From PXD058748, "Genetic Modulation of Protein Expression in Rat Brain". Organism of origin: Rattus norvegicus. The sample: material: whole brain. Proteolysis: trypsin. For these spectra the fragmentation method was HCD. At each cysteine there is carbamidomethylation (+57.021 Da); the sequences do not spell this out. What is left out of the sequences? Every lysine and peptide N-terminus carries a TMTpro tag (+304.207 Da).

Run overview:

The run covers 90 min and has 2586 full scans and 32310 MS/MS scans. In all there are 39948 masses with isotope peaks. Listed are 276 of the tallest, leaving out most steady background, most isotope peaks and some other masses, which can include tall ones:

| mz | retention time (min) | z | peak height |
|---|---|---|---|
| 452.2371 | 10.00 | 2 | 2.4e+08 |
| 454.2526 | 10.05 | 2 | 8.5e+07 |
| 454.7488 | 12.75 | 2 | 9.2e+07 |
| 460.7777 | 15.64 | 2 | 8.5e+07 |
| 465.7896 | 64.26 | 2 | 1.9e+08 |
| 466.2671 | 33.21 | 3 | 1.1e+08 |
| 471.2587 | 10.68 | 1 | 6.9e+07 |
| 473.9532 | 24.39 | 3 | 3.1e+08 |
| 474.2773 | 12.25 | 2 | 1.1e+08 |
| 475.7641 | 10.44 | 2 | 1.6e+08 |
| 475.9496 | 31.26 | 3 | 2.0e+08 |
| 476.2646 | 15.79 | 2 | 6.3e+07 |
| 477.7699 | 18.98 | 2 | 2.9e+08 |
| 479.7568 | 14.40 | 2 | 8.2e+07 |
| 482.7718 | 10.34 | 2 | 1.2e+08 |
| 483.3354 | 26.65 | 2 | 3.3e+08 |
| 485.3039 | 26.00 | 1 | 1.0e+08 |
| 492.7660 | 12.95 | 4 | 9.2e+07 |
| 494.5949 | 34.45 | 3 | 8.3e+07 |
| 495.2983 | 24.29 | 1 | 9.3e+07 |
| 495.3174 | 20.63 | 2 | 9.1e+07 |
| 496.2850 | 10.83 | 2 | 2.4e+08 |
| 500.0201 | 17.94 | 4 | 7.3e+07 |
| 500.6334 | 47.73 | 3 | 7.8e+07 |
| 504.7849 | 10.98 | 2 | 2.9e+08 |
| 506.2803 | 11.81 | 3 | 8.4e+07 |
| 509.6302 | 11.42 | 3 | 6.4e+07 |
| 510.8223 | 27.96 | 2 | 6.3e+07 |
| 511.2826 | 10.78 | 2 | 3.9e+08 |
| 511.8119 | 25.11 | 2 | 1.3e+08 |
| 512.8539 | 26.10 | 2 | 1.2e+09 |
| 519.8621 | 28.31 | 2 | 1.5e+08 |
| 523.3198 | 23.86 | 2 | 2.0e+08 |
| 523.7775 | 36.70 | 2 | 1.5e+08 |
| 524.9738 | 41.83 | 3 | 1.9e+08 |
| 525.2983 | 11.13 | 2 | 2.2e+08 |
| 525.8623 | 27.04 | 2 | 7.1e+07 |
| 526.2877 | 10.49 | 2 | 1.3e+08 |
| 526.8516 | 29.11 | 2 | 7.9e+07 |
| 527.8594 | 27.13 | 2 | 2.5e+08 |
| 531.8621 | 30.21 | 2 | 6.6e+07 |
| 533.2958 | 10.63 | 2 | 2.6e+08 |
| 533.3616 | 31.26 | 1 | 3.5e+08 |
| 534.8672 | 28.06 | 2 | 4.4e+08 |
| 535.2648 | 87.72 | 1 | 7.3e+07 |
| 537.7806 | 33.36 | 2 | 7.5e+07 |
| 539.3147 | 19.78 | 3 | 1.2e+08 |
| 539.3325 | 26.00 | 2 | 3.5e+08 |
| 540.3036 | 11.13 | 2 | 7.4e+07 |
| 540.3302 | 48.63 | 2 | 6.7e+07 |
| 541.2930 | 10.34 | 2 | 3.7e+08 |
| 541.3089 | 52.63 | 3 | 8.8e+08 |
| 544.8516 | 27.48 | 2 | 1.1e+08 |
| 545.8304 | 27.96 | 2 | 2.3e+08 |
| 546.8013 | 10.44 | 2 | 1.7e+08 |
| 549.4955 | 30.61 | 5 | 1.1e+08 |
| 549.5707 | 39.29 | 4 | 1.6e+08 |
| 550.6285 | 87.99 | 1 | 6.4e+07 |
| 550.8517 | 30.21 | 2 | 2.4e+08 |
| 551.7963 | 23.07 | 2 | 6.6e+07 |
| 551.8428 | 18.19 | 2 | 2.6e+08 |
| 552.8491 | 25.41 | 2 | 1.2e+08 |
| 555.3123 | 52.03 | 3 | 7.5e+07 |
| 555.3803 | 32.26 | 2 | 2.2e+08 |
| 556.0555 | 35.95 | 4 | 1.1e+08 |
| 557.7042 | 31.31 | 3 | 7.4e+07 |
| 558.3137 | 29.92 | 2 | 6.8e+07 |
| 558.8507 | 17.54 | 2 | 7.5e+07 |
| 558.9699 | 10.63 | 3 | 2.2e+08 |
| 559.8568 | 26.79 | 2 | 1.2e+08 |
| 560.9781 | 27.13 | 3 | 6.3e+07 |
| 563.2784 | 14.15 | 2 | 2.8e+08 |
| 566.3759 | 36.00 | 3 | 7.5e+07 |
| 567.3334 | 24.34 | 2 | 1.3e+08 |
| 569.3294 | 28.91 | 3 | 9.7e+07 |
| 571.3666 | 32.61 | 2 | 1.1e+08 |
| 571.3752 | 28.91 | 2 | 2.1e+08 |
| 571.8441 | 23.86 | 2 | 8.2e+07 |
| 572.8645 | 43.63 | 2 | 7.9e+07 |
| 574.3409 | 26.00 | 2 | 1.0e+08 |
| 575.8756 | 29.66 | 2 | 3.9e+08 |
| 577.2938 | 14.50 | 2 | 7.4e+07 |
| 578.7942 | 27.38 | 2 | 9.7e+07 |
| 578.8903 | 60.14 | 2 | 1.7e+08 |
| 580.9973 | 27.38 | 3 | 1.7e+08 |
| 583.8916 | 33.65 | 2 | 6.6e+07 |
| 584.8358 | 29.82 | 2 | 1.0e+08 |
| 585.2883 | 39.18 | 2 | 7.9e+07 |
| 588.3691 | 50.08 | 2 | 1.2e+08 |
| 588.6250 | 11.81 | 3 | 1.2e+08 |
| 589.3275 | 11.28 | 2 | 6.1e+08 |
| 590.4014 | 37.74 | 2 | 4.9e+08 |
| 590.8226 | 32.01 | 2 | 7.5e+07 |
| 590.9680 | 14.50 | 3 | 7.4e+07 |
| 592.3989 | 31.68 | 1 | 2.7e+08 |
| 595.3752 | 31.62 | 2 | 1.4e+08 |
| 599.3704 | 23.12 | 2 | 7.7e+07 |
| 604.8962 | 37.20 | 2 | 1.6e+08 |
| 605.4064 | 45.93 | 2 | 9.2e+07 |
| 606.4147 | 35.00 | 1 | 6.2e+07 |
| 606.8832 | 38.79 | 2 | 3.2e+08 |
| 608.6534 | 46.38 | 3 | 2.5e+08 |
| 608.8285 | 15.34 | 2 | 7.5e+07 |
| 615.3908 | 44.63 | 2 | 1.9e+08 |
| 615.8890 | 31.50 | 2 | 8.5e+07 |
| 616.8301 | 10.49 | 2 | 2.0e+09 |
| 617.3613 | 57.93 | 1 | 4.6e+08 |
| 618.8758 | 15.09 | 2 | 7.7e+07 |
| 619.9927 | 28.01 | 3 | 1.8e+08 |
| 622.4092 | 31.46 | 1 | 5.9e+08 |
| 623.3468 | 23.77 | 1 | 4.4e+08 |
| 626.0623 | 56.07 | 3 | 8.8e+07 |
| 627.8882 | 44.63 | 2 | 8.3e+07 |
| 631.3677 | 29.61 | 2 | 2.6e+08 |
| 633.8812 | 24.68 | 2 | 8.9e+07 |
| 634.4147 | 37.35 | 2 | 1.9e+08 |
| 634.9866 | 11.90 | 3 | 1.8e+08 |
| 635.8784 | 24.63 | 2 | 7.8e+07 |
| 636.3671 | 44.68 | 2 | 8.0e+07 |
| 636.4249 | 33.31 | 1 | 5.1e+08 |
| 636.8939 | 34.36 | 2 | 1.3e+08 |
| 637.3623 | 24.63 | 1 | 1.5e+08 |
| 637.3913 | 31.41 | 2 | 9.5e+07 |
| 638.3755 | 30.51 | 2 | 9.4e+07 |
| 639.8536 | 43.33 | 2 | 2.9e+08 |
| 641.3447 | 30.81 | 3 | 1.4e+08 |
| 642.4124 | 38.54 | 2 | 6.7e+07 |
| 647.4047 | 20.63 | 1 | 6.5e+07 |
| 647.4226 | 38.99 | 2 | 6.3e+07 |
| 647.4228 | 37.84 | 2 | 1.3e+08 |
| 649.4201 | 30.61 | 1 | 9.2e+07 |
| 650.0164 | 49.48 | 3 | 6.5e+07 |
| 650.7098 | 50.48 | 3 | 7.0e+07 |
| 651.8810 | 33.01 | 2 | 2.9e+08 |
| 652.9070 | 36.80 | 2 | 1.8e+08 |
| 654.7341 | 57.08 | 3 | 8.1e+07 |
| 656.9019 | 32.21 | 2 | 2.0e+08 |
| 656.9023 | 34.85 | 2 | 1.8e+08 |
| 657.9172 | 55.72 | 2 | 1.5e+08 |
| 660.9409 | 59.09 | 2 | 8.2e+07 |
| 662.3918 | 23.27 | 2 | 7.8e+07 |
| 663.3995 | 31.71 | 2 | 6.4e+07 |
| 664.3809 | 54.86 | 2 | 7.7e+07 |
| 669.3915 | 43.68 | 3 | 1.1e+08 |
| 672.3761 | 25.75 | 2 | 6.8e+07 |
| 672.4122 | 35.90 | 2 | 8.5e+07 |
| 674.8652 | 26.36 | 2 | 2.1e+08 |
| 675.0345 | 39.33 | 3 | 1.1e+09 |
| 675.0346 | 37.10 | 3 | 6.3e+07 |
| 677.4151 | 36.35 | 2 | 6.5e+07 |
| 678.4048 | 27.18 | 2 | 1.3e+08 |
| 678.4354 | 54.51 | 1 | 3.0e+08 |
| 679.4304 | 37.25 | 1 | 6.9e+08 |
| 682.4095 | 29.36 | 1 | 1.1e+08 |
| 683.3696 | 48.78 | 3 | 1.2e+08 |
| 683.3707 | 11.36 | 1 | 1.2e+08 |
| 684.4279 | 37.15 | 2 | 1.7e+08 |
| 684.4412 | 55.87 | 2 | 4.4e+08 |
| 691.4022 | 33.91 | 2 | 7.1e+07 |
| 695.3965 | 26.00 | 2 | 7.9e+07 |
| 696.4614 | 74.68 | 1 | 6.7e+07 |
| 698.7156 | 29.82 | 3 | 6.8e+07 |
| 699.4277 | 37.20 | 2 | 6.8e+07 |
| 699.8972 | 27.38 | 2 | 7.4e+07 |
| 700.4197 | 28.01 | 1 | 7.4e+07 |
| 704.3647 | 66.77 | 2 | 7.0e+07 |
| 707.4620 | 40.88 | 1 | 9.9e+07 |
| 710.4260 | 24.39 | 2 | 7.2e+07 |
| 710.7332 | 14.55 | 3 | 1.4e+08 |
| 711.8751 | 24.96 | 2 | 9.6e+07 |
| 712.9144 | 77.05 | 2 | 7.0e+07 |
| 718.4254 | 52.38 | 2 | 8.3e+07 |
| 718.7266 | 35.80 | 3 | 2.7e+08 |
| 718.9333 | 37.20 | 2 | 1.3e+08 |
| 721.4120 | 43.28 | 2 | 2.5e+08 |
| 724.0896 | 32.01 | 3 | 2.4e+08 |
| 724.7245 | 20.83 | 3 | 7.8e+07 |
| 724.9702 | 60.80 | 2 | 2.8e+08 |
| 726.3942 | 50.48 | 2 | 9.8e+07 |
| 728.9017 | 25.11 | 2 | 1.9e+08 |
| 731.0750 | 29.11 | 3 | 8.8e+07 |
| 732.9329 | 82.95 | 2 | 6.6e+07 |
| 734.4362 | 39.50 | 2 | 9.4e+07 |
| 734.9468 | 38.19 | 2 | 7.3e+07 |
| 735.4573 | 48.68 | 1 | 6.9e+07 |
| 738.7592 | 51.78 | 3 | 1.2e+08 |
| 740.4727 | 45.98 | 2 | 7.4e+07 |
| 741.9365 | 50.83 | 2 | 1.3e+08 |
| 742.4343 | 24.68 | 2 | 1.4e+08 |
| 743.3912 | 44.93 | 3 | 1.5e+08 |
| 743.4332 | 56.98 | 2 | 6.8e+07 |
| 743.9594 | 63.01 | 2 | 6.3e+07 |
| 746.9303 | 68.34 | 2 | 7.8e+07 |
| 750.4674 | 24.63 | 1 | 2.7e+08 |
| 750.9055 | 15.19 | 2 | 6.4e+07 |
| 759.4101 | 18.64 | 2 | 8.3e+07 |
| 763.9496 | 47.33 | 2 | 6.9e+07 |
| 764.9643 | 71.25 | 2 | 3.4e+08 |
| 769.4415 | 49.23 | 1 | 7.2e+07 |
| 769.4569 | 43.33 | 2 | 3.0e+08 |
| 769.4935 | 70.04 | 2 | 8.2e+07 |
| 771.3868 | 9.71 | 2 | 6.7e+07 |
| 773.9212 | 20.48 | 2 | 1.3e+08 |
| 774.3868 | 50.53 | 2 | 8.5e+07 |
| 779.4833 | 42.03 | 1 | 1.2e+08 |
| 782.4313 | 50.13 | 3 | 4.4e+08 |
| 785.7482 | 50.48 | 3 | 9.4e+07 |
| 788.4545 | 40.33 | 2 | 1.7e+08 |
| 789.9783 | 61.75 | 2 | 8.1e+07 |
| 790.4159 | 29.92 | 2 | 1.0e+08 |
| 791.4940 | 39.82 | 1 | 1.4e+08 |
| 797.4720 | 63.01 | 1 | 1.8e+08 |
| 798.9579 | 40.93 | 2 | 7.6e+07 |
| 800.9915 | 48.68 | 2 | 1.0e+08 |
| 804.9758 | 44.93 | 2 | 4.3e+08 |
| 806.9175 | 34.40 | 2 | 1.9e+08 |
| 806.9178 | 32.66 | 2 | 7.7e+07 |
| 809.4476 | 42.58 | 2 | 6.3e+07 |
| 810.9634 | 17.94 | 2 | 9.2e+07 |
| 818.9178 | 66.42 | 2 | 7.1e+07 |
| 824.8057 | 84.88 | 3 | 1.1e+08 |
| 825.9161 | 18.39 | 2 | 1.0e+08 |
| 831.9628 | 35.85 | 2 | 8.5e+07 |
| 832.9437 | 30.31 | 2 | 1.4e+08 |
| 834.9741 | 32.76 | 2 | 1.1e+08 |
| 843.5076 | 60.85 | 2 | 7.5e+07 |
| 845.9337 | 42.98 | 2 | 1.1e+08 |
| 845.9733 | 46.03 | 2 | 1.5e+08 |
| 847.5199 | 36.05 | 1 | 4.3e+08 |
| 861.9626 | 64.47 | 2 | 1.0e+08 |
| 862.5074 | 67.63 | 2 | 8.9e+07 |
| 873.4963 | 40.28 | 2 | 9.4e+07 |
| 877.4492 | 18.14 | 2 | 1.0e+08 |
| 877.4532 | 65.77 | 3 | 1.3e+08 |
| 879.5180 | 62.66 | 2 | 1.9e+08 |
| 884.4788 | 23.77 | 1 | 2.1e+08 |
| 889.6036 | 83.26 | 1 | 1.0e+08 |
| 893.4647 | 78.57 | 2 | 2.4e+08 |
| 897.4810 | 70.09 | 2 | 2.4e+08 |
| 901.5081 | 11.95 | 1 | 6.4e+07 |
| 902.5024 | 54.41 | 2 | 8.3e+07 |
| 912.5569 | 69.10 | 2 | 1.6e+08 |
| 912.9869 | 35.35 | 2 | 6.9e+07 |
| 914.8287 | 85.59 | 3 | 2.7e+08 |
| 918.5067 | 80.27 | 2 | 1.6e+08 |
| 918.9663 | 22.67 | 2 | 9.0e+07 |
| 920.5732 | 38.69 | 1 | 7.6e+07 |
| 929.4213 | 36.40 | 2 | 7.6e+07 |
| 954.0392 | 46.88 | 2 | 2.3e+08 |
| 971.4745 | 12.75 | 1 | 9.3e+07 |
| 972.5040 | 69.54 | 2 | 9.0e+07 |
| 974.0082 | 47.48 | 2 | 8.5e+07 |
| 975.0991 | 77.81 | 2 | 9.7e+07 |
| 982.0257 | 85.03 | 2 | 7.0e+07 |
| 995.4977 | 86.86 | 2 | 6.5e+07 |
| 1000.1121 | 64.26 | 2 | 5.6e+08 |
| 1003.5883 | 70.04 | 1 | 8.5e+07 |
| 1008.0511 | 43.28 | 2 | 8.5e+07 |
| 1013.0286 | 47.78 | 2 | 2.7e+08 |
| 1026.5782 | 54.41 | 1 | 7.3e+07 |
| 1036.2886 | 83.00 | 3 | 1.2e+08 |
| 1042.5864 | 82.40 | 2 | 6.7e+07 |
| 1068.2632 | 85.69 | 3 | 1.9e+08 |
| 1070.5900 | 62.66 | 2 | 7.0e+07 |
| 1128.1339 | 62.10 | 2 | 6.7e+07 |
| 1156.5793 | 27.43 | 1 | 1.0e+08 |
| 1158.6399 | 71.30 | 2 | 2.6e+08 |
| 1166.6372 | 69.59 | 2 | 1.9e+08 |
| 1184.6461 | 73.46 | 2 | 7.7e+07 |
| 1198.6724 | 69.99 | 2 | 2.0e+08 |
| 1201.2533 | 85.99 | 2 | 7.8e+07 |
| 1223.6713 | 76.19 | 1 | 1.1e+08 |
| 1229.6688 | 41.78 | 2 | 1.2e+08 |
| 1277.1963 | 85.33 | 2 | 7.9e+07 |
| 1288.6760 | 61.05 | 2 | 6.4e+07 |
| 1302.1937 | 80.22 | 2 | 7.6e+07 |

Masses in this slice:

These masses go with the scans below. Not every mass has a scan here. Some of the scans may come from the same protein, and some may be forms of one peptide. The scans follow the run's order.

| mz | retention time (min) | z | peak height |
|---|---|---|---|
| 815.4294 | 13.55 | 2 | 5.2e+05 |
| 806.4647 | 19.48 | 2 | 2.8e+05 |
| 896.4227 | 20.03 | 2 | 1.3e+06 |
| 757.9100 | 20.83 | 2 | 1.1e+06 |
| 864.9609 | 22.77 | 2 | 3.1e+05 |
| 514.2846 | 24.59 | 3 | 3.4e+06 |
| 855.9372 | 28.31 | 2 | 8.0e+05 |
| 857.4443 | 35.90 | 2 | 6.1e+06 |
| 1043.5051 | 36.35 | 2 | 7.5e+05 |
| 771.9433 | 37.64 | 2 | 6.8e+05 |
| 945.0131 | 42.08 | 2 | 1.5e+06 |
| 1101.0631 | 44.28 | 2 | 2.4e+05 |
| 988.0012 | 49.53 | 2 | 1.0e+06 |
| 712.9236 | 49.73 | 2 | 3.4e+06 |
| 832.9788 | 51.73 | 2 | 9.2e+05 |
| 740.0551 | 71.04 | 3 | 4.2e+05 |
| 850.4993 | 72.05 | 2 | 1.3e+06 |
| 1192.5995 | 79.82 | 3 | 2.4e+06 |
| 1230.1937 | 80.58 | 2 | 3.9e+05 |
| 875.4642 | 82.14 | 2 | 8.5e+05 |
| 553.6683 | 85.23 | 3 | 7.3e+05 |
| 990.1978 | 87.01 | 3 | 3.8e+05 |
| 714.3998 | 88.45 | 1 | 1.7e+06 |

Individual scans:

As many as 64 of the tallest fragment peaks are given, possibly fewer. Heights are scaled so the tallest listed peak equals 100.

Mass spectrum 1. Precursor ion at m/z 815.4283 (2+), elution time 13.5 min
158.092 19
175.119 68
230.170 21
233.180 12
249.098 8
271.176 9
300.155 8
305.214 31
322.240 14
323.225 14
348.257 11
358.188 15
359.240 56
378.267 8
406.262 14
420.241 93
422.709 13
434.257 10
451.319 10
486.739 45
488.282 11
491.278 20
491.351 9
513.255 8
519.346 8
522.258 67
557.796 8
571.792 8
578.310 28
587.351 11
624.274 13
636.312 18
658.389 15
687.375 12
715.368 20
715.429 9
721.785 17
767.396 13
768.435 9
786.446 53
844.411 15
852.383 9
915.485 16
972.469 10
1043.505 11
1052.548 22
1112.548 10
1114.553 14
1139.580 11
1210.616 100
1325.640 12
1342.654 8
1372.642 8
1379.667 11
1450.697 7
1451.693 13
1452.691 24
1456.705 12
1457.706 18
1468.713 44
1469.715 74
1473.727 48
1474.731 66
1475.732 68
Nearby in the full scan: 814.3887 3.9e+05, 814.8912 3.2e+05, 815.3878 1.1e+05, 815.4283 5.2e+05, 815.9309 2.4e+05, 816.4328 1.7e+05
Candidate: DASHEQAVEAIR
Est. probability: 99%
Peaks accounted for: 175.119 = y1 | 359.240 = y3 | 488.282 = y4 | 587.351 = y5 | 658.389 = y6 | 786.446 = y7 | 915.485 = y8 | 1052.548 = y9 | 1139.580 = y10 | 1210.616 = y11 | 420.241 = b1 | 491.278 = b2 | 578.310 = b3 | 715.368 = b4 | 844.411 = b5 | 972.469 = b6 | 486.739 = b6++ | 1043.505 = b7 | 522.258 = b7++ | 571.792 = b8++ | 636.312 = b9++ | 1342.654 = b10 | 158.092 = y1-NH3 | 271.176 = y2-NH3 | 768.435 = y7-H2O | 513.255 = b7-H2O++ | 1325.640 = b10-NH3 | 687.375 = a4 | 300.155 = internal-AVE | 305.214 = intact tag

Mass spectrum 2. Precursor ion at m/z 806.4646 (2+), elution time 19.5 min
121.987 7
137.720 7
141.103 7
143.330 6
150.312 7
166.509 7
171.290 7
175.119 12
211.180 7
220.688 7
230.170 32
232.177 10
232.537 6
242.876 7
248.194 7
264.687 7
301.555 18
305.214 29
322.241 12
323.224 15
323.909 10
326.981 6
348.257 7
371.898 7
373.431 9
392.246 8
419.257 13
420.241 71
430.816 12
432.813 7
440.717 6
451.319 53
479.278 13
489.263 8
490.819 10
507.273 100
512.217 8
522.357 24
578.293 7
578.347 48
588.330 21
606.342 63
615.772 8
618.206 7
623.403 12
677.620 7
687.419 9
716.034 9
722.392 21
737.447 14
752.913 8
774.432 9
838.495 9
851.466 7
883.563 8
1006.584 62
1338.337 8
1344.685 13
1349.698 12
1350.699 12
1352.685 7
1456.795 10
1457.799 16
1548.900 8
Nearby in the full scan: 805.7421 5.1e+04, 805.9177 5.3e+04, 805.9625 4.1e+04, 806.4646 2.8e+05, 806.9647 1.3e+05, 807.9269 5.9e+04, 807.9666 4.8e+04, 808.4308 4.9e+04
Candidate: DSVPATNTAK
Est. probability: 99%
Peaks accounted for: 451.319 = y1 | 522.357 = y2 | 623.403 = y3 | 737.447 = y4 | 838.495 = y5 | 1006.584 = y7 | 420.241 = b1 | 507.273 = b2 | 606.342 = b3 | 774.432 = b5 | 489.263 = b2-H2O | 588.330 = b3-H2O | 392.246 = a1 | 479.278 = a2 | 578.347 = a3 | 305.214 = intact tag

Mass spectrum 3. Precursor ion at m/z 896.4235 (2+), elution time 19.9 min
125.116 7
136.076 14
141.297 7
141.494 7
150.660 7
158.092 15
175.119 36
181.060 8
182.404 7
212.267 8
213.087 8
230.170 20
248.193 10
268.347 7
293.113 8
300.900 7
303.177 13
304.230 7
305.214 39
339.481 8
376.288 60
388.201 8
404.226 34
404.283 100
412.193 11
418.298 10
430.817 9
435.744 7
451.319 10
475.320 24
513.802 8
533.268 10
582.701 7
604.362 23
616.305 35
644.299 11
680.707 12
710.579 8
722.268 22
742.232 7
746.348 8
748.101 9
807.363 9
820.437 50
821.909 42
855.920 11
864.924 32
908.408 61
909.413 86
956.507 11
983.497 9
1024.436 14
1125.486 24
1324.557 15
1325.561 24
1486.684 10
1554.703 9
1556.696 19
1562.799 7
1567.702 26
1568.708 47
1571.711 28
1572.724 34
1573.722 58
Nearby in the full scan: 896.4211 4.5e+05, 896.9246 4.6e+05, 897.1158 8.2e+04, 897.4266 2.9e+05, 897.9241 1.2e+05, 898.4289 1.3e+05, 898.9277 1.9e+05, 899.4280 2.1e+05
Candidate: VAETDYEM(+15.99)ETQR
Est. probability: 99%
Peaks accounted for: 175.119 = y1 | 303.177 = y2 | 404.226 = y3 | 533.268 = y4 | 404.283 = b1 | 475.320 = b2 | 604.362 = b3 | 820.437 = b5 | 983.497 = b6 | 158.092 = y1-NH3 | 616.305 = y5-CH4SO | 908.408 = y7-CH4SO | 1324.557 = y11-CH4SO | 376.288 = a1 | 136.076 = imm(Y) | 305.214 = intact tag

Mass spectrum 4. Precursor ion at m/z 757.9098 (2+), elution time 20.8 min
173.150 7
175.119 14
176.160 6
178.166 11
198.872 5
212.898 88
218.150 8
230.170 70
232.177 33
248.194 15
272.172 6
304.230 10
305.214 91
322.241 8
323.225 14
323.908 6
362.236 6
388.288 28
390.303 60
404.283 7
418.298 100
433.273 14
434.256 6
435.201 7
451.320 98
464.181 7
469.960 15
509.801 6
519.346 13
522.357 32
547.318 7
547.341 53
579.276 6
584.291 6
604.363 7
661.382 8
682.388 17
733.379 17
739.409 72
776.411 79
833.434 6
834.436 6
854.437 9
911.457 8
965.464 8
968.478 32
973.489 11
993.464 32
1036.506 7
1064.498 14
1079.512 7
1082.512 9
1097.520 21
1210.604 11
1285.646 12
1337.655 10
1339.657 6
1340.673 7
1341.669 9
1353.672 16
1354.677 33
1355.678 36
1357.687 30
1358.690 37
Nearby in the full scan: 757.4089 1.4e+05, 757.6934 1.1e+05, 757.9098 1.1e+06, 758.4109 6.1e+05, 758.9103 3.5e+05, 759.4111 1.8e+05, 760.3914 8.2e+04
Candidate: LEGGDGCAK
Est. probability: 99%
Peaks accounted for: 451.320 = y1 | 522.357 = y2 | 682.388 = y3 | 739.409 = y4 | 854.437 = y5 | 911.457 = y6 | 968.478 = y7 | 1097.520 = y8 | 418.298 = b1 | 547.341 = b2 | 604.363 = b3 | 661.382 = b4 | 776.411 = b5 | 833.434 = b6 | 993.464 = b7 | 1064.498 = b8 | 1079.512 = y8-H2O | 390.303 = a1 | 519.346 = a2 | 965.464 = a7 | 1036.506 = a8 | 305.214 = intact tag | 834.436 = b6 isotope

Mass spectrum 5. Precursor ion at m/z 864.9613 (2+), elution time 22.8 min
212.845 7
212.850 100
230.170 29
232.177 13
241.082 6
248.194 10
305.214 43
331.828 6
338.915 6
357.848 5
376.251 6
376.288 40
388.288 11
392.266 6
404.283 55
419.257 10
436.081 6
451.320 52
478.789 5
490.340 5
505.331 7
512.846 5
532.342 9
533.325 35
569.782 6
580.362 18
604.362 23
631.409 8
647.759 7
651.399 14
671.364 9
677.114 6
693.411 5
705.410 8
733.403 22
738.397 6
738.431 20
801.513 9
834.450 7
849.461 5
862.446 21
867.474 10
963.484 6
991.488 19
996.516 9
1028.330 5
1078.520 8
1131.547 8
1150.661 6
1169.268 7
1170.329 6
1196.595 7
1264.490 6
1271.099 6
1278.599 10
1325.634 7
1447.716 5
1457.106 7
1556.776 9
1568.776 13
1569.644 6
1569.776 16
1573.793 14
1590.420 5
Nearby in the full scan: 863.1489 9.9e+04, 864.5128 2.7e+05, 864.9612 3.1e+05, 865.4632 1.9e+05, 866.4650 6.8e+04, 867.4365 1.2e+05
Candidate: VEAEEESAEK
Est. probability: 99%
Peaks accounted for: 451.320 = y1 | 580.362 = y2 | 651.399 = y3 | 738.431 = y4 | 867.474 = y5 | 996.516 = y6 | 1196.595 = y8 | 1325.634 = y9 | 404.283 = b1 | 533.325 = b2 | 604.362 = b3 | 733.403 = b4 | 862.446 = b5 | 991.488 = b6 | 1078.520 = b7 | 1278.599 = b9 | 849.461 = y5-H2O | 1131.547 = b8-H2O | 376.288 = a1 | 505.331 = a2 | 705.410 = a4 | 834.450 = a5 | 305.214 = intact tag

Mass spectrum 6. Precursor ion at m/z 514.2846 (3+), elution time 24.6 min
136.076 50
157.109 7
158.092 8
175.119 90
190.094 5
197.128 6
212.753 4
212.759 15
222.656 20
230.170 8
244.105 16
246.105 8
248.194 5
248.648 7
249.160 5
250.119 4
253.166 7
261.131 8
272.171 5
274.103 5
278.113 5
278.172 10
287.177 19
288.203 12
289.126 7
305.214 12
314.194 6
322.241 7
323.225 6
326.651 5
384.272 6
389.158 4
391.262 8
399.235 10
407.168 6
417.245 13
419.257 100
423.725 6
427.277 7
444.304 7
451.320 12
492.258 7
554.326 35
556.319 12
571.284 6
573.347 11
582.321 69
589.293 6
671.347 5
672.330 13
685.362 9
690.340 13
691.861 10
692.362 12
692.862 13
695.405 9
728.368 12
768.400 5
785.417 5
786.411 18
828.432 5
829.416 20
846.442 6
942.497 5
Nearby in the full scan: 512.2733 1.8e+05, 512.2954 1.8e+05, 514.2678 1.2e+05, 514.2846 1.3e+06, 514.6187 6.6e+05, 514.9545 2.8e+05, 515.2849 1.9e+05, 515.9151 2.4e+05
Candidate: NYITGDELRR
Est. probability: 99%
Peaks accounted for: 175.119 = y1 | 444.304 = y3 | 222.656 = y3++ | 573.347 = y4 | 287.177 = y4++ | 846.442 = y7 | 423.725 = y7++ | 419.257 = b1 | 582.321 = b2 | 695.405 = b3 | 157.109 = y1-H2O | 158.092 = y1-NH3 | 314.194 = y2-NH3 | 427.277 = y3-NH3 | 556.319 = y4-NH3 | 278.172 = y4-H2O++ | 671.347 = y5-NH3 | 728.368 = y6-NH3 | 828.432 = y7-H2O | 829.416 = y7-NH3 | 942.497 = y8-NH3 | 391.262 = a1 | 554.326 = a2 | 274.103 = internal-TGD | 399.235 = internal-ELR | 136.076 = imm(Y) | 305.214 = intact tag

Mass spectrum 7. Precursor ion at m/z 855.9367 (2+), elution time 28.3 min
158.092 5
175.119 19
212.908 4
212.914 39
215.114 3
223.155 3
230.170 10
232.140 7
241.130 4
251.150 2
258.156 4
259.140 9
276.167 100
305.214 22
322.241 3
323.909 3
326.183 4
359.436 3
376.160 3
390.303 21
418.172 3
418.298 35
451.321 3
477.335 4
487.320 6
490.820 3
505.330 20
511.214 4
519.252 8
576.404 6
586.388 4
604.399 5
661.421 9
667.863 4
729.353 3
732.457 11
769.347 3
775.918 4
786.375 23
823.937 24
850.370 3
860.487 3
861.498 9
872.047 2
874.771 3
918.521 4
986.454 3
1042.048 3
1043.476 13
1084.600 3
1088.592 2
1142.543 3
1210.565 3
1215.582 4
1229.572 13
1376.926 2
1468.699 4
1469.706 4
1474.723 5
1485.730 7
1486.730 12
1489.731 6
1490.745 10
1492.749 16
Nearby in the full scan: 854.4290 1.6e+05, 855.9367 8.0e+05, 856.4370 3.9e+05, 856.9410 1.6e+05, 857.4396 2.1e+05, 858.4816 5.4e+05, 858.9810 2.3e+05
Candidate: ISVGAEGPSM(+15.99)ADTR
Est. probability: 99%
Peaks accounted for: 175.119 = y1 | 276.167 = y2 | 850.370 = y8 | 418.298 = b1 | 505.330 = b2 | 604.399 = b3 | 661.421 = b4 | 732.457 = b5 | 861.498 = b6 | 918.521 = b7 | 158.092 = y1-NH3 | 258.156 = y2-H2O | 259.140 = y2-NH3 | 729.353 = y7-CH4SO | 786.375 = y8-CH4SO | 986.454 = y10-CH4SO | 1043.476 = y11-CH4SO | 1142.543 = y12-CH4SO | 1229.572 = y13-CH4SO | 487.320 = b2-H2O | 586.388 = b3-H2O | 1084.600 = b9-H2O | 390.303 = a1 | 477.335 = a2 | 576.404 = a3 | 823.937 = precursor-CH4SO++ | 305.214 = intact tag

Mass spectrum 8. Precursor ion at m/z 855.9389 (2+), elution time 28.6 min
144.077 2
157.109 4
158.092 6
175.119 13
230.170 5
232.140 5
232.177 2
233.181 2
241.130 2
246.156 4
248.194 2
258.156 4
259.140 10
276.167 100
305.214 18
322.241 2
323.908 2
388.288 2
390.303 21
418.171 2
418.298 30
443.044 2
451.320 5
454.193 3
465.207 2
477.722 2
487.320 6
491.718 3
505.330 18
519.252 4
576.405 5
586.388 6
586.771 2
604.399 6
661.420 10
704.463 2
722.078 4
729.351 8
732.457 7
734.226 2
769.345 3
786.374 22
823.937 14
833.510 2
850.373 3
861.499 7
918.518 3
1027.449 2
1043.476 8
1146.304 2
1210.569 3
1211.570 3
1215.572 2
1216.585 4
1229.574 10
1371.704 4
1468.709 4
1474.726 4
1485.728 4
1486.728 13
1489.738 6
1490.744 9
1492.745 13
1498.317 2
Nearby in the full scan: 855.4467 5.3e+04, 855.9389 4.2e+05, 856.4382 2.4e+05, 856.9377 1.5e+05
Same precursor as scan 7 and at about the same time. Recurring here: scan 7's b3, b4, b5, b6, b7, y1, y2 and y8.
Candidate: ISVGAEGPSM(+15.99)ADTR
Est. probability: 99%
Peaks accounted for: 175.119 = y1 | 276.167 = y2 | 850.373 = y8 | 418.298 = b1 | 505.330 = b2 | 604.399 = b3 | 661.420 = b4 | 732.457 = b5 | 861.499 = b6 | 918.518 = b7 | 157.109 = y1-H2O | 158.092 = y1-NH3 | 258.156 = y2-H2O | 259.140 = y2-NH3 | 729.351 = y7-CH4SO | 786.374 = y8-CH4SO | 1043.476 = y11-CH4SO | 1229.574 = y13-CH4SO | 487.320 = b2-H2O | 586.388 = b3-H2O | 1371.704 = b12-CH4SO | 390.303 = a1 | 576.405 = a3 | 704.463 = a5 | 833.510 = a6 | 823.937 = precursor-CH4SO++ | 305.214 = intact tag

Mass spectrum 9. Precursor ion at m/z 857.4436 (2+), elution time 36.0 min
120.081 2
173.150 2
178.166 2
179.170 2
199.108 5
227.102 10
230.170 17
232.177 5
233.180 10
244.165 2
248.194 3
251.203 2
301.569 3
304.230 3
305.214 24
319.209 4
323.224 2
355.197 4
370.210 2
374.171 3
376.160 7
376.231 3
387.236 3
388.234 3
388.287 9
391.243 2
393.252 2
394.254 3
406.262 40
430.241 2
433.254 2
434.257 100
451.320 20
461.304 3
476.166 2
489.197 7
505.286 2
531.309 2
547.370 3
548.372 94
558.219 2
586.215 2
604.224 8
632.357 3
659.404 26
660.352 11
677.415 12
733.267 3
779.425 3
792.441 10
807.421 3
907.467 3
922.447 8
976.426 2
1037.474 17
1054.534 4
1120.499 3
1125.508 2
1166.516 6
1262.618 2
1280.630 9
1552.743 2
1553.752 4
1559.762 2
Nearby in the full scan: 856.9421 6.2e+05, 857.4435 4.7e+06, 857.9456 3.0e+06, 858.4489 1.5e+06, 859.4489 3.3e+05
Candidate: EPEFDDEPK
Est. probability: 99%
Peaks accounted for: 451.320 = y1 | 548.372 = y2 | 677.415 = y3 | 792.441 = y4 | 907.467 = y5 | 1054.534 = y6 | 1280.630 = y8 | 434.257 = b1 | 531.309 = b2 | 660.352 = b3 | 807.421 = b4 | 922.447 = b5 | 1037.474 = b6 | 1166.516 = b7 | 659.404 = y3-H2O | 1262.618 = y8-H2O | 406.262 = a1 | 632.357 = a3 | 779.425 = a4 | 199.108 = internal-PE-CO | 227.102 = internal-PE | 374.171 = internal-PEF | 489.197 = internal-PEFD | 604.224 = internal-PEFDD | 733.267 = internal-PEFDDE | 120.081 = imm(F) | 305.214 = intact tag

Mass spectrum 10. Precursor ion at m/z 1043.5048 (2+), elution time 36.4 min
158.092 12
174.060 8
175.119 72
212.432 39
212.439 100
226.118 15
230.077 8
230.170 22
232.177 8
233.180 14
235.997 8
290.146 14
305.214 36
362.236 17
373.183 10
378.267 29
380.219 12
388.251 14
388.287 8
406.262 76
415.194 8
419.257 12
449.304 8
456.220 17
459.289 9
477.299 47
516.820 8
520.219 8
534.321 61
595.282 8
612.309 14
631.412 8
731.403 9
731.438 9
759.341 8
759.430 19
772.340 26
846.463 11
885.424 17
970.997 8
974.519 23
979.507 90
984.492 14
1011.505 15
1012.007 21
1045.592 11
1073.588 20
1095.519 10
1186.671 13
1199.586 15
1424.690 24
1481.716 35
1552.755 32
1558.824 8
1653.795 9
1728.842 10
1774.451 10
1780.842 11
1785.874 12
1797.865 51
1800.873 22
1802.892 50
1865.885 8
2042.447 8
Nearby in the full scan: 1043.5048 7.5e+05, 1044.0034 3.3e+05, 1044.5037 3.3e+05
Candidate: TAGPQSQVLCGVM(+15.99)M(+15.99)DR
Est. probability: 99%
Peaks accounted for: 175.119 = y1 | 290.146 = y2 | 406.262 = b1 | 477.299 = b2 | 534.321 = b3 | 759.430 = b5 | 846.463 = b6 | 974.519 = b7 | 1073.588 = b8 | 1186.671 = b9 | 158.092 = y1-NH3 | 373.183 = y3-CH4SO | 520.219 = y4-CH4SO | 459.289 = b2-H2O | 378.267 = a1 | 449.304 = a2 | 731.438 = a5 | 1045.592 = a8 | 1011.505 = precursor-CH4SO++ | 226.118 = internal-AGP | 305.214 = intact tag | 1012.007 = precursor-CH4SO++ isotope

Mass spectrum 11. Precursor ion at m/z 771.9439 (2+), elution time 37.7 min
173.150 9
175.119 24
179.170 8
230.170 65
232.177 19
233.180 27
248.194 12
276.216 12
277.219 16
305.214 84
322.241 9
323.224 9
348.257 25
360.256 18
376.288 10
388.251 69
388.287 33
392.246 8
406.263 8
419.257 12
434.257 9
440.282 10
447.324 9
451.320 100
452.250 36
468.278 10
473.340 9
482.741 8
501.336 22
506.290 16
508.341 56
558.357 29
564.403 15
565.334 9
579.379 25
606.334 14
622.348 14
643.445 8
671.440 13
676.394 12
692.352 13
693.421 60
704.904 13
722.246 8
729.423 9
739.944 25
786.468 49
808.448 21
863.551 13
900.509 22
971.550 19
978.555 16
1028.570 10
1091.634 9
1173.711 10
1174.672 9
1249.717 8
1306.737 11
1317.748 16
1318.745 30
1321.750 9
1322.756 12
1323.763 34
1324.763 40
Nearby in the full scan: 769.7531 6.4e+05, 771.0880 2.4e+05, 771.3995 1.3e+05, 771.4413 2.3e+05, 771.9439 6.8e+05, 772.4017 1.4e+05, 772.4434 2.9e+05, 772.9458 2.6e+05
Candidate: M(+15.99)LGEVGGQK
Est. probability: 99%
Peaks accounted for: 451.320 = y1 | 579.379 = y2 | 693.421 = y4 | 978.555 = y7 | 1091.634 = y8 | 452.250 = b1 | 565.334 = b2 | 676.394 = y4-NH3 | 501.336 = b2-CH4SO | 558.357 = b3-CH4SO | 786.468 = b5-CH4SO | 900.509 = b7-CH4SO | 1028.570 = b8-CH4SO | 739.944 = precursor-CH4SO++ | 305.214 = intact tag

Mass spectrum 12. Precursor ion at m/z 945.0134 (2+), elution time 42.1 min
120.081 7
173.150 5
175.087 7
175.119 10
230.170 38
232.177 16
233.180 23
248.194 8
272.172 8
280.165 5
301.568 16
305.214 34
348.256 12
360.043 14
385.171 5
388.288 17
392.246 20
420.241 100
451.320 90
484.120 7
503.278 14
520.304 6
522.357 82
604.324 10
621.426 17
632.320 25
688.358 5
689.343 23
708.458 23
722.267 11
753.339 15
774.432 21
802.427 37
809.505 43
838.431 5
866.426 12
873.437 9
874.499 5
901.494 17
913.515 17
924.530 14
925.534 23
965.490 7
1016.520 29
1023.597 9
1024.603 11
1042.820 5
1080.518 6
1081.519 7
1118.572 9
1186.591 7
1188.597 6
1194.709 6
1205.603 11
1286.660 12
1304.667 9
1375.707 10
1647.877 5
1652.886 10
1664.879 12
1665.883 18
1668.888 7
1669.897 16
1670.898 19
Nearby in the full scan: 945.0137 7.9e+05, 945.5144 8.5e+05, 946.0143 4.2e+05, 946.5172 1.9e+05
Candidate: DM(+15.99)EGLVDTSVAK
Est. probability: 99%
Peaks accounted for: 451.320 = y1 | 522.357 = y2 | 621.426 = y3 | 708.458 = y4 | 809.505 = y5 | 924.530 = y6 | 1023.597 = y7 | 420.241 = b1 | 753.339 = b4 | 866.426 = b5 | 965.490 = b6 | 1080.518 = b7 | 503.278 = b2-CH4SO | 632.320 = b3-CH4SO | 689.343 = b4-CH4SO | 802.427 = b5-CH4SO | 901.494 = b6-CH4SO | 1016.520 = b7-CH4SO | 392.246 = a1 | 838.431 = a5 | 305.214 = intact tag | 1024.603 = y7 isotope | 1081.519 = b7 isotope

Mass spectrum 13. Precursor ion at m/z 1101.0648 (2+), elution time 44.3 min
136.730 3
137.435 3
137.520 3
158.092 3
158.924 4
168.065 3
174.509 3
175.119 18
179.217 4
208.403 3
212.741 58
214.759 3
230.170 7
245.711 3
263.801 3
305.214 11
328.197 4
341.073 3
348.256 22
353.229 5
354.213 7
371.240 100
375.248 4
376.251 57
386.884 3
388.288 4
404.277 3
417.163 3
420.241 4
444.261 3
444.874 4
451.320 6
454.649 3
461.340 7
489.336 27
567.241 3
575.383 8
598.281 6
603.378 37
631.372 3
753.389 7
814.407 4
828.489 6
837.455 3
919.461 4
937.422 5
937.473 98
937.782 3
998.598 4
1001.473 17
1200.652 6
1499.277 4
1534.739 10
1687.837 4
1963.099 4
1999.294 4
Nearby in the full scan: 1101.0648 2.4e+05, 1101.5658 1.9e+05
Candidate: AINPQGLSDPSPM(+15.99)SDPVR
Est. probability: 90%
Peaks accounted for: 175.119 = y1 | 371.240 = y3 | 1001.473 = y9 | 376.251 = b1 | 489.336 = b2 | 603.378 = b3 | 828.489 = b5 | 998.598 = b7 | 1200.652 = b9 | 158.092 = y1-NH3 | 353.229 = y3-H2O | 354.213 = y3-NH3 | 753.389 = y7-CH4SO | 937.473 = y9-CH4SO | 348.256 = a1 | 461.340 = a2 | 575.383 = a3 | 598.281 = internal-PQGLSD | 305.214 = intact tag

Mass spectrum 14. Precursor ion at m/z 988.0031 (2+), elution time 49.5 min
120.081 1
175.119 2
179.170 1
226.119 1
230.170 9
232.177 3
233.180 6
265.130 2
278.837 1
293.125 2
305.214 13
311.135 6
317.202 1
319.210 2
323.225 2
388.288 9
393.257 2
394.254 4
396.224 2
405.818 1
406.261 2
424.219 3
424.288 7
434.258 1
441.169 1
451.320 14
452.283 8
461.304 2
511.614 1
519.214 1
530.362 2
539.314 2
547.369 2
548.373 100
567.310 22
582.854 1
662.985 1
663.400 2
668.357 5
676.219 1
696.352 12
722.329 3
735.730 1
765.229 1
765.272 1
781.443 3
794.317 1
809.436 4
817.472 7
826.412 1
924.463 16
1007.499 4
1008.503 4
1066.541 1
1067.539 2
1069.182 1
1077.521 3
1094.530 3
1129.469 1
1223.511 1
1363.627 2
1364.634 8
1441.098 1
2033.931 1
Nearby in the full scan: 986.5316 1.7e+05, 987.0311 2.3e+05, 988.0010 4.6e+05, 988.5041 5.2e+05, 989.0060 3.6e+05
Candidate: FDELDM(+15.99)SPGDPK
Est. probability: 99%
Peaks accounted for: 451.320 = y1 | 548.373 = y2 | 663.400 = y3 | 817.472 = y5 | 452.283 = b1 | 567.310 = b2 | 696.352 = b3 | 809.436 = b4 | 924.463 = b5 | 530.362 = y2-H2O | 1007.499 = b6-CH4SO | 1094.530 = b7-CH4SO | 1363.627 = b10-CH4SO | 424.288 = a1 | 539.314 = a2 | 668.357 = a3 | 781.443 = a4 | 120.081 = imm(F) | 305.214 = intact tag | 1008.503 = b6-CH4SO isotope

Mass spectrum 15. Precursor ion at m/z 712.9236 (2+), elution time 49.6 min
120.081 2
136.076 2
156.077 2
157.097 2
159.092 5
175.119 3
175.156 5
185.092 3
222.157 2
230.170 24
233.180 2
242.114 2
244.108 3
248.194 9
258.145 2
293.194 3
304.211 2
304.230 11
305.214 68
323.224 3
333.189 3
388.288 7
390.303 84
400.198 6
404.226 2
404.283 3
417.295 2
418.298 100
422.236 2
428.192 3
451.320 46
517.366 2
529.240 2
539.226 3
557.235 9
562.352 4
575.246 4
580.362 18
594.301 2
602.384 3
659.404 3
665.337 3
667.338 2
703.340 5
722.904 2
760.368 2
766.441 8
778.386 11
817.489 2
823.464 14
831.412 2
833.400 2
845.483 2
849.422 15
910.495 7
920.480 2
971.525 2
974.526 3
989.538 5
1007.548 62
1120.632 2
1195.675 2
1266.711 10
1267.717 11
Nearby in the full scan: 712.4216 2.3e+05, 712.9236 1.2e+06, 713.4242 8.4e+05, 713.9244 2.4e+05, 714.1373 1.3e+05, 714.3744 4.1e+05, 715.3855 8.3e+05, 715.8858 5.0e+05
Candidate: LPSGWEK
Est. probability: 99%
Peaks accounted for: 451.320 = y1 | 580.362 = y2 | 766.441 = y3 | 823.464 = y4 | 910.495 = y5 | 1007.548 = y6 | 418.298 = b1 | 602.384 = b3 | 659.404 = b4 | 845.483 = b5 | 974.526 = b6 | 562.352 = y2-H2O | 989.538 = y6-H2O | 390.303 = a1 | 817.489 = a5 | 157.097 = internal-PS-CO | 185.092 = internal-PS | 242.114 = internal-PSG | 244.108 = internal-GW | 428.192 = internal-PSGW | 557.235 = internal-PSGWE | 159.092 = imm(W) | 305.214 = intact tag

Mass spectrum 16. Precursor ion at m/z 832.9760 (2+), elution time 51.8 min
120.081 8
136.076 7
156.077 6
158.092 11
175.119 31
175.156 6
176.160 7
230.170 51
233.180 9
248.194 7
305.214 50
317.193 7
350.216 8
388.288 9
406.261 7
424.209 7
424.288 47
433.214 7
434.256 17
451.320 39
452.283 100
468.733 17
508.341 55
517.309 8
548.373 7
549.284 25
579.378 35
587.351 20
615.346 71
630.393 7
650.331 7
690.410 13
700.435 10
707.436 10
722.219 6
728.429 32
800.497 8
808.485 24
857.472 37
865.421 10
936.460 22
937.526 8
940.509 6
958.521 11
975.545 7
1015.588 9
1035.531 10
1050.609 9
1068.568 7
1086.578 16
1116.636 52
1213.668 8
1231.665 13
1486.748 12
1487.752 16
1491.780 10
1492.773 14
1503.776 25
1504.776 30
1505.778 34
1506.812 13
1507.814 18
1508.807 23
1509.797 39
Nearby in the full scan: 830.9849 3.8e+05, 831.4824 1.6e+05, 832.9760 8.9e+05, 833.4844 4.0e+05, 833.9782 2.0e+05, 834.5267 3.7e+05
Candidate: FYLETQAGK
Est. probability: 99%
Peaks accounted for: 451.320 = y1 | 508.341 = y2 | 579.378 = y3 | 707.436 = y4 | 808.485 = y5 | 937.526 = y6 | 1050.609 = y7 | 1213.668 = y8 | 452.283 = b1 | 615.346 = b2 | 728.429 = b3 | 857.472 = b4 | 958.521 = b5 | 1086.578 = b6 | 690.410 = y4-NH3 | 940.509 = b5-H2O | 1068.568 = b6-H2O | 424.288 = a1 | 587.351 = a2 | 700.435 = a3 | 120.081 = imm(F) | 136.076 = imm(Y) | 305.214 = intact tag

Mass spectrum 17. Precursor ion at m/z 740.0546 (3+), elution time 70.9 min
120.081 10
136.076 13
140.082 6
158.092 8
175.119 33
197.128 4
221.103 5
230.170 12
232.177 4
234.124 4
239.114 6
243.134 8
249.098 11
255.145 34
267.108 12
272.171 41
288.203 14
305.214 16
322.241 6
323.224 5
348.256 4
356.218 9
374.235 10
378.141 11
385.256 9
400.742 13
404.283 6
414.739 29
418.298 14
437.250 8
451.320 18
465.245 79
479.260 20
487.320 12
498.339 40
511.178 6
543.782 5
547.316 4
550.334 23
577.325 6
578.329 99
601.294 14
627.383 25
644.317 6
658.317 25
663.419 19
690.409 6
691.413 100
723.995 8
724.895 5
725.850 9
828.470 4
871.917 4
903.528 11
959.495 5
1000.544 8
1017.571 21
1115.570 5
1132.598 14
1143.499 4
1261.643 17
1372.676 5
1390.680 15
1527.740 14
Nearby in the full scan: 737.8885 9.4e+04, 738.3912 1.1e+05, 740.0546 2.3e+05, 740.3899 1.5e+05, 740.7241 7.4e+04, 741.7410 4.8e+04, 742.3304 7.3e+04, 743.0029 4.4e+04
Candidate: CLIHEEDNYIELIPR
Est. probability: 99%
Peaks accounted for: 175.119 = y1 | 272.171 = y2 | 385.256 = y3 | 498.339 = y4 | 627.383 = y5 | 903.528 = y7 | 1017.571 = y8 | 1132.598 = y9 | 1261.643 = y10 | 1390.680 = y11 | 1527.740 = y12 | 465.245 = b1 | 578.329 = b2 | 691.413 = b3 | 828.470 = b4 | 414.739 = b4++ | 479.260 = b5++ | 543.782 = b6++ | 601.294 = b7++ | 658.317 = b8++ | 158.092 = y1-NH3 | 255.145 = y2-NH3 | 1000.544 = y8-NH3 | 1115.570 = y9-NH3 | 1372.676 = y11-H2O | 437.250 = a1 | 550.334 = a2 | 663.419 = a3 | 239.114 = internal-HE-CO | 243.134 = internal-IE | 249.098 = internal-HE-H2O | 267.108 = internal-HE | 356.218 = internal-IEL | 511.178 = internal-HEED | 136.076 = imm(Y) | 305.214 = intact tag

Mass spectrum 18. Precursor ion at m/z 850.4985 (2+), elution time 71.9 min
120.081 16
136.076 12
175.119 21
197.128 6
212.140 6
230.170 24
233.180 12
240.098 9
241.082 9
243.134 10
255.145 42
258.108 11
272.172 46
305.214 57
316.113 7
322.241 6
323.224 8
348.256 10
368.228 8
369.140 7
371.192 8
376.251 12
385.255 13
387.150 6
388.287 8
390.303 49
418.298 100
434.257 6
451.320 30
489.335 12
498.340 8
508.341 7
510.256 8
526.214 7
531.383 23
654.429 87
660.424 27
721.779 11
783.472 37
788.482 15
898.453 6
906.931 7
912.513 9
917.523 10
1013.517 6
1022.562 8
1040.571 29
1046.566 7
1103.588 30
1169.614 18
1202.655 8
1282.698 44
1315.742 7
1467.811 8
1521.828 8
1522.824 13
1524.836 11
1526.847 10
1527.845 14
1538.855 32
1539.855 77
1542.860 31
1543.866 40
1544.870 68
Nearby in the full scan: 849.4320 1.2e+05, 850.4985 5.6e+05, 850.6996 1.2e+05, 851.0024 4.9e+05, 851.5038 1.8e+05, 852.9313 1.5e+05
Candidate: ILEQEEGVLLPR
Est. probability: 99%
Peaks accounted for: 175.119 = y1 | 272.172 = y2 | 385.255 = y3 | 498.340 = y4 | 654.429 = y6 | 783.472 = y7 | 912.513 = y8 | 1040.571 = y9 | 1169.614 = y10 | 1282.698 = y11 | 418.298 = b1 | 531.383 = b2 | 660.424 = b3 | 788.482 = b4 | 917.523 = b5 | 1046.566 = b6 | 1103.588 = b7 | 1202.655 = b8 | 1315.742 = b9 | 255.145 = y2-NH3 | 368.228 = y3-NH3 | 1022.562 = y9-H2O | 390.303 = a1 | 240.098 = internal-EQ-H2O | 243.134 = internal-LE | 258.108 = internal-EQ | 316.113 = internal-EEG | 369.140 = internal-EQE-H2O | 371.192 = internal-LEQ | 387.150 = internal-EQE | 305.214 = intact tag

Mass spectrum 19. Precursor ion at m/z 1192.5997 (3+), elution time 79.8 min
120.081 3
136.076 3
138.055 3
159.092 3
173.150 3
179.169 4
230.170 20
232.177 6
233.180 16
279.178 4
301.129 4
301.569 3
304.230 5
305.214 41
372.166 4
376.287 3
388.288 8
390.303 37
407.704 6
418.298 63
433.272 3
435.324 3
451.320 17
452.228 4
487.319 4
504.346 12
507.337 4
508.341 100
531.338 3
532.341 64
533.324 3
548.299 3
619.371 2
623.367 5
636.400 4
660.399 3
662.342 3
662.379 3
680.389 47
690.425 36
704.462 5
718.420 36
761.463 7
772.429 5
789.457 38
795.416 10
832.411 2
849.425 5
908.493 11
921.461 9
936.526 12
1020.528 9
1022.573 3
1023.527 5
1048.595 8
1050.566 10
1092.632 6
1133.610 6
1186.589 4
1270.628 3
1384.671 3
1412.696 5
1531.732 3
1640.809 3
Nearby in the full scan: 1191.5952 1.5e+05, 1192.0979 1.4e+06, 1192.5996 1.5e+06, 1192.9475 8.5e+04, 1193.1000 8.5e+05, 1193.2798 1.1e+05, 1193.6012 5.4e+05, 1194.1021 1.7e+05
Candidate: QDNTSAVLLELM(+15.99)EDTDM(+15.99)SVVPSEVQGK
Est. probability: 90%
Peaks accounted for: 451.320 = y1 | 508.341 = y2 | 636.400 = y3 | 1048.595 = y7 | 433.272 = b1 | 548.299 = b2 | 662.342 = b3 | 921.461 = b6 | 1020.528 = b7 | 1133.610 = b8 | 619.371 = y3-NH3 | 832.411 = b5-H2O | 1186.589 = precursor-H2O+++ | 305.214 = intact tag
Likely also present: LNWAFNM(+15.99)YDLDGDGK (2+), giving 532.341 = b2 | 623.367 = y3 | 680.389 = y4 | 718.420 = b3 | 789.457 = b4 | 795.416 = y5 | 936.526 = b5 | 1023.527 = y7 | 1050.566 = b6

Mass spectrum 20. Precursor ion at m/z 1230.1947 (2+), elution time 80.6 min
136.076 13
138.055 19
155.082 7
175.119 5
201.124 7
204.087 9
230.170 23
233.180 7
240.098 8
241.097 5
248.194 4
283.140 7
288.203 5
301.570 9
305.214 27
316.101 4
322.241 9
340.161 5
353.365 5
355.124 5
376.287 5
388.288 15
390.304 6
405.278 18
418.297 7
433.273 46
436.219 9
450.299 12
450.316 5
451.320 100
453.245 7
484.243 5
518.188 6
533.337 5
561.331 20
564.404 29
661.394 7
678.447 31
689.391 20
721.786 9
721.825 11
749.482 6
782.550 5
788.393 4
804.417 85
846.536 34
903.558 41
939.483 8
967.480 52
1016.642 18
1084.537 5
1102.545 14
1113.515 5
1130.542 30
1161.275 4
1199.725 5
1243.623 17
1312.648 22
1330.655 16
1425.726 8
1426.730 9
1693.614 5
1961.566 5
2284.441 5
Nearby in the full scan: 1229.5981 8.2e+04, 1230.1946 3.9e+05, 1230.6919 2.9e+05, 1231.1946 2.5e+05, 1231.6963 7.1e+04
Candidate: QQQDYYLSILGPANIK
Est. probability: 99%
Peaks accounted for: 451.320 = y1 | 564.404 = y2 | 678.447 = y3 | 749.482 = y4 | 846.536 = y5 | 903.558 = y6 | 1016.642 = y7 | 433.273 = b1 | 561.331 = b2 | 689.391 = b3 | 804.417 = b4 | 967.480 = b5 | 1130.542 = b6 | 1243.623 = b7 | 1330.655 = b8 | 1199.725 = y9-NH3 | 1113.515 = b6-NH3 | 1312.648 = b8-H2O | 1425.726 = b9-H2O | 405.278 = a1 | 533.337 = a2 | 661.394 = a3 | 939.483 = a5 | 1102.545 = a6 | 155.082 = internal-GP | 201.124 = internal-LS | 283.140 = internal-PAN | 340.161 = internal-GPAN | 136.076 = imm(Y) | 305.214 = intact tag | 1426.730 = b9-H2O isotope

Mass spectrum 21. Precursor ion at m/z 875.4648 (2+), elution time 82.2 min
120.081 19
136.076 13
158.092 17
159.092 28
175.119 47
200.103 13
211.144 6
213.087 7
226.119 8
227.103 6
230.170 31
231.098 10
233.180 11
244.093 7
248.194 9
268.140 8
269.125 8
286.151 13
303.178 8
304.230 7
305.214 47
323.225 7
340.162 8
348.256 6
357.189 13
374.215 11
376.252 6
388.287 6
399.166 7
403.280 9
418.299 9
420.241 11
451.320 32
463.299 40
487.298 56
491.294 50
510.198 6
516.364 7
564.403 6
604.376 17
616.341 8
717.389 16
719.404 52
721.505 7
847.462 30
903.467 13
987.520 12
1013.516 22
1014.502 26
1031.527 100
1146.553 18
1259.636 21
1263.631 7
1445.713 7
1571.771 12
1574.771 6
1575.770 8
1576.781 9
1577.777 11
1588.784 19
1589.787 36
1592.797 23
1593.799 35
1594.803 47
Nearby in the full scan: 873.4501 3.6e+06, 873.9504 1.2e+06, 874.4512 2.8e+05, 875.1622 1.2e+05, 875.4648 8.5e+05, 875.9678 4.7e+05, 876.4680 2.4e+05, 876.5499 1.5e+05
Candidate: WLDQWTELAQR
Est. probability: 99%
Peaks accounted for: 175.119 = y1 | 303.178 = y2 | 374.215 = y3 | 487.298 = y4 | 616.341 = y5 | 717.389 = y6 | 903.467 = y7 | 1031.527 = y8 | 1146.553 = y9 | 1259.636 = y10 | 491.294 = b1 | 604.376 = b2 | 719.404 = b3 | 847.462 = b4 | 1263.631 = b7 | 158.092 = y1-NH3 | 286.151 = y2-NH3 | 357.189 = y3-NH3 | 1013.516 = y8-H2O | 1014.502 = y8-NH3 | 463.299 = a1 | 200.103 = internal-AQ | 213.087 = internal-TE-H2O | 231.098 = internal-TE | 244.093 = internal-DQ | 159.092 = imm(W) | 305.214 = intact tag

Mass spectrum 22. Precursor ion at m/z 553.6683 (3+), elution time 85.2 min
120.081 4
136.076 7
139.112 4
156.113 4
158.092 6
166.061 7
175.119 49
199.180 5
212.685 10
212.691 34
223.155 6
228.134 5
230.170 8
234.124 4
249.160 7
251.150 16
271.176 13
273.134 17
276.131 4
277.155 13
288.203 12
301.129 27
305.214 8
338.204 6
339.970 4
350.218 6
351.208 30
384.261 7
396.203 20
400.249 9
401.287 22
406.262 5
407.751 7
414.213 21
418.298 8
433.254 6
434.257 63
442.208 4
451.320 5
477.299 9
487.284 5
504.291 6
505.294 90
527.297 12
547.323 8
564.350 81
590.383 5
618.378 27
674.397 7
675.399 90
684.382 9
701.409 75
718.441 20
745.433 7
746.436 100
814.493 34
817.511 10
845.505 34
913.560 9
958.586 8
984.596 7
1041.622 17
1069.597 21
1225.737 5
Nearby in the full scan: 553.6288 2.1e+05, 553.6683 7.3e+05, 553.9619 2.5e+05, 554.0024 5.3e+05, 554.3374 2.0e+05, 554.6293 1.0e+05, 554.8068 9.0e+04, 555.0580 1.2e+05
Candidate: EAIGAVIHYLLR
Est. probability: 99%
Peaks accounted for: 175.119 = y1 | 288.203 = y2 | 401.287 = y3 | 564.350 = y4 | 701.409 = y5 | 351.208 = y5++ | 814.493 = y6 | 407.751 = y6++ | 913.560 = y7 | 984.596 = y8 | 1041.622 = y9 | 1225.737 = y11 | 434.257 = b1 | 505.294 = b2 | 618.378 = b3 | 675.399 = b4 | 746.436 = b5 | 845.505 = b6 | 958.586 = b7 | 158.092 = y1-NH3 | 271.176 = y2-NH3 | 384.261 = y3-NH3 | 547.323 = y4-NH3 | 684.382 = y5-NH3 | 487.284 = b2-H2O | 406.262 = a1 | 477.299 = a2 | 590.383 = a3 | 718.441 = a5 | 817.511 = a6 | 223.155 = internal-IH-CO | 228.134 = internal-GAV | 249.160 = internal-YL-CO | 251.150 = internal-IH | 273.134 = internal-HY-CO | 277.155 = internal-YL | 301.129 = internal-HY | 350.218 = internal-VIH | 414.213 = internal-IHY | 527.297 = internal-IHYL | 136.076 = imm(Y) | 305.214 = intact tag

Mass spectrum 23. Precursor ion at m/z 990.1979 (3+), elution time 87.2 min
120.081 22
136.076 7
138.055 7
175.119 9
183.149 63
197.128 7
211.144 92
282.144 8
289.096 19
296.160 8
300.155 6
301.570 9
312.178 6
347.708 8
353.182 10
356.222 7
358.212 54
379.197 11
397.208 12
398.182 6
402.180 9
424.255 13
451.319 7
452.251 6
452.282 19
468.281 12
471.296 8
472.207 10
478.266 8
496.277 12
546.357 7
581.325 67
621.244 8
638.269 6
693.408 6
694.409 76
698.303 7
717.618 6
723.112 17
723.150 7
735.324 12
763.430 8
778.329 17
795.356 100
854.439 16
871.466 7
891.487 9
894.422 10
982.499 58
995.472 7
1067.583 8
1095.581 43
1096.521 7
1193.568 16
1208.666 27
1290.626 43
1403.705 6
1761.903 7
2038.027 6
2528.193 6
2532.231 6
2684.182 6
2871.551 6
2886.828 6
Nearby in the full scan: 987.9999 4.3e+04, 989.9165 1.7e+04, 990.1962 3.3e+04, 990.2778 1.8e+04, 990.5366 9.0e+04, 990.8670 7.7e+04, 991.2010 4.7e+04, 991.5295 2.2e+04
Candidate: FELCQLLPLFLPPTTVPPECHR
Est. probability: 99%
Peaks accounted for: 175.119 = y1 | 312.178 = y2 | 472.207 = y3 | 698.303 = y5 | 795.356 = y6 | 398.182 = y6++ | 894.422 = y7 | 995.472 = y8 | 1096.521 = y9 | 1193.568 = y10 | 1290.626 = y11 | 1403.705 = y12 | 452.282 = b1 | 581.325 = b2 | 694.409 = b3 | 854.439 = b4 | 982.499 = b5 | 1095.581 = b6 | 1208.666 = b7 | 778.329 = y6-NH3 | 1067.583 = a6 | 183.149 = internal-LP-CO | 197.128 = internal-VP | 211.144 = internal-LP | 282.144 = internal-PTT-H2O | 289.096 = internal-CQ | 296.160 = internal-PPT | 300.155 = internal-PTT | 358.212 = internal-PLF | 397.208 = internal-PPTT | 402.180 = internal-LCQ | 471.296 = internal-LPLF | 496.277 = internal-PPTTV | 621.244 = internal-PPECH | 120.081 = imm(F)

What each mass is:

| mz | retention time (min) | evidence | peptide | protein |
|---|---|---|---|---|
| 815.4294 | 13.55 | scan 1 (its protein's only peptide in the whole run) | DASHEQAVEAIR | Mpdz (rests on one peptide) |
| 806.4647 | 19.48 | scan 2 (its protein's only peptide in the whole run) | DSVPATNTAK | Myo5b (rests on one peptide) |
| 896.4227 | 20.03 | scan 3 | VAETDYEM(+15.99)ETQR | Nf1 |
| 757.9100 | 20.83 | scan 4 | LEGGDGCAK | Add1 |
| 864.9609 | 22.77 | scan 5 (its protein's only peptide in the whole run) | VEAEEESAEK | Satb2 (rests on one peptide) |
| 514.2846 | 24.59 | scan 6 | NYITGDELRR | Actn1 |
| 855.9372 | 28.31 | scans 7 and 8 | ISVGAEGPSM(+15.99)ADTR | Oplah |
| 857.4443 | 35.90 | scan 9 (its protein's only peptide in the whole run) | EPEFDDEPK | Thrap3 (rests on one peptide) |
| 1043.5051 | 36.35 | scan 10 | TAGPQSQVLCGVM(+15.99)M(+15.99)DR | Add1 (or a close relative) |
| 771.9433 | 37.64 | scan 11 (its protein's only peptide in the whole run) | M(+15.99)LGEVGGQK | Tmem101 (rests on one peptide) |
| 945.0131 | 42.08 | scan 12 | DM(+15.99)EGLVDTSVAK | Tsc2 |
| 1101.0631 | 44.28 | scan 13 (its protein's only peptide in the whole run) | AINPQGLSDPSPM(+15.99)SDPVR | Robo2 (rests on one peptide) |
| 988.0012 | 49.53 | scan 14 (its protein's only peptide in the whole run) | FDELDM(+15.99)SPGDPK | Tbc1d10a (rests on one peptide) |
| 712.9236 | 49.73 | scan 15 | LPSGWEK | Pin1 |
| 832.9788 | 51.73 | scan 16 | FYLETQAGK | Cit |
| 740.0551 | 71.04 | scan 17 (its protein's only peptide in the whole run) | CLIHEEDNYIELIPR | Nwd2 (rests on one peptide) |
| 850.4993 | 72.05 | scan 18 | ILEQEEGVLLPR | Oplah |
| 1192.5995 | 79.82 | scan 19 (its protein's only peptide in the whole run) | QDNTSAVLLELM(+15.99)EDTDM(+15.99)SVVPSEVQGK | Pnma2 (rests on one peptide) |
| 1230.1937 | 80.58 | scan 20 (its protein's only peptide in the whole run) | QQQDYYLSILGPANIK | Usp8 (rests on one peptide) |
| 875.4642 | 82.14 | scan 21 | WLDQWTELAQR | Nf1 |
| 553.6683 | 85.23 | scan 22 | EAIGAVIHYLLR | Ncdn |
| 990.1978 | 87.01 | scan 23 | FELCQLLPLFLPPTTVPPECHR | Ncdn |
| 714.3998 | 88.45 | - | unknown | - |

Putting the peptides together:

- Scans 3 and 21: 2 peptides of Neurofibromin (Nf1, P97526). These scans cover residues 2206-2216 and 2553-2564 of its 2820 residues.
- Scans 4 and 10: 2 peptides of Isoform 2 of Alpha-adducin (Add1, Q63028-2). These scans cover residues 516-531 and 618-626 of its 631 residues. 1 of the peptides could also come from a close relative.
- Scans 7, 8 and 18: 2 peptides of 5-oxoprolinase (Oplah, P97608). These scans cover residues 54-65 and 719-732 of its 1288 residues.
- Scans 22 and 23: 2 peptides of Neurochondrin (Ncdn, O35095). These scans cover residues 238-259 and 370-381 of its 729 residues.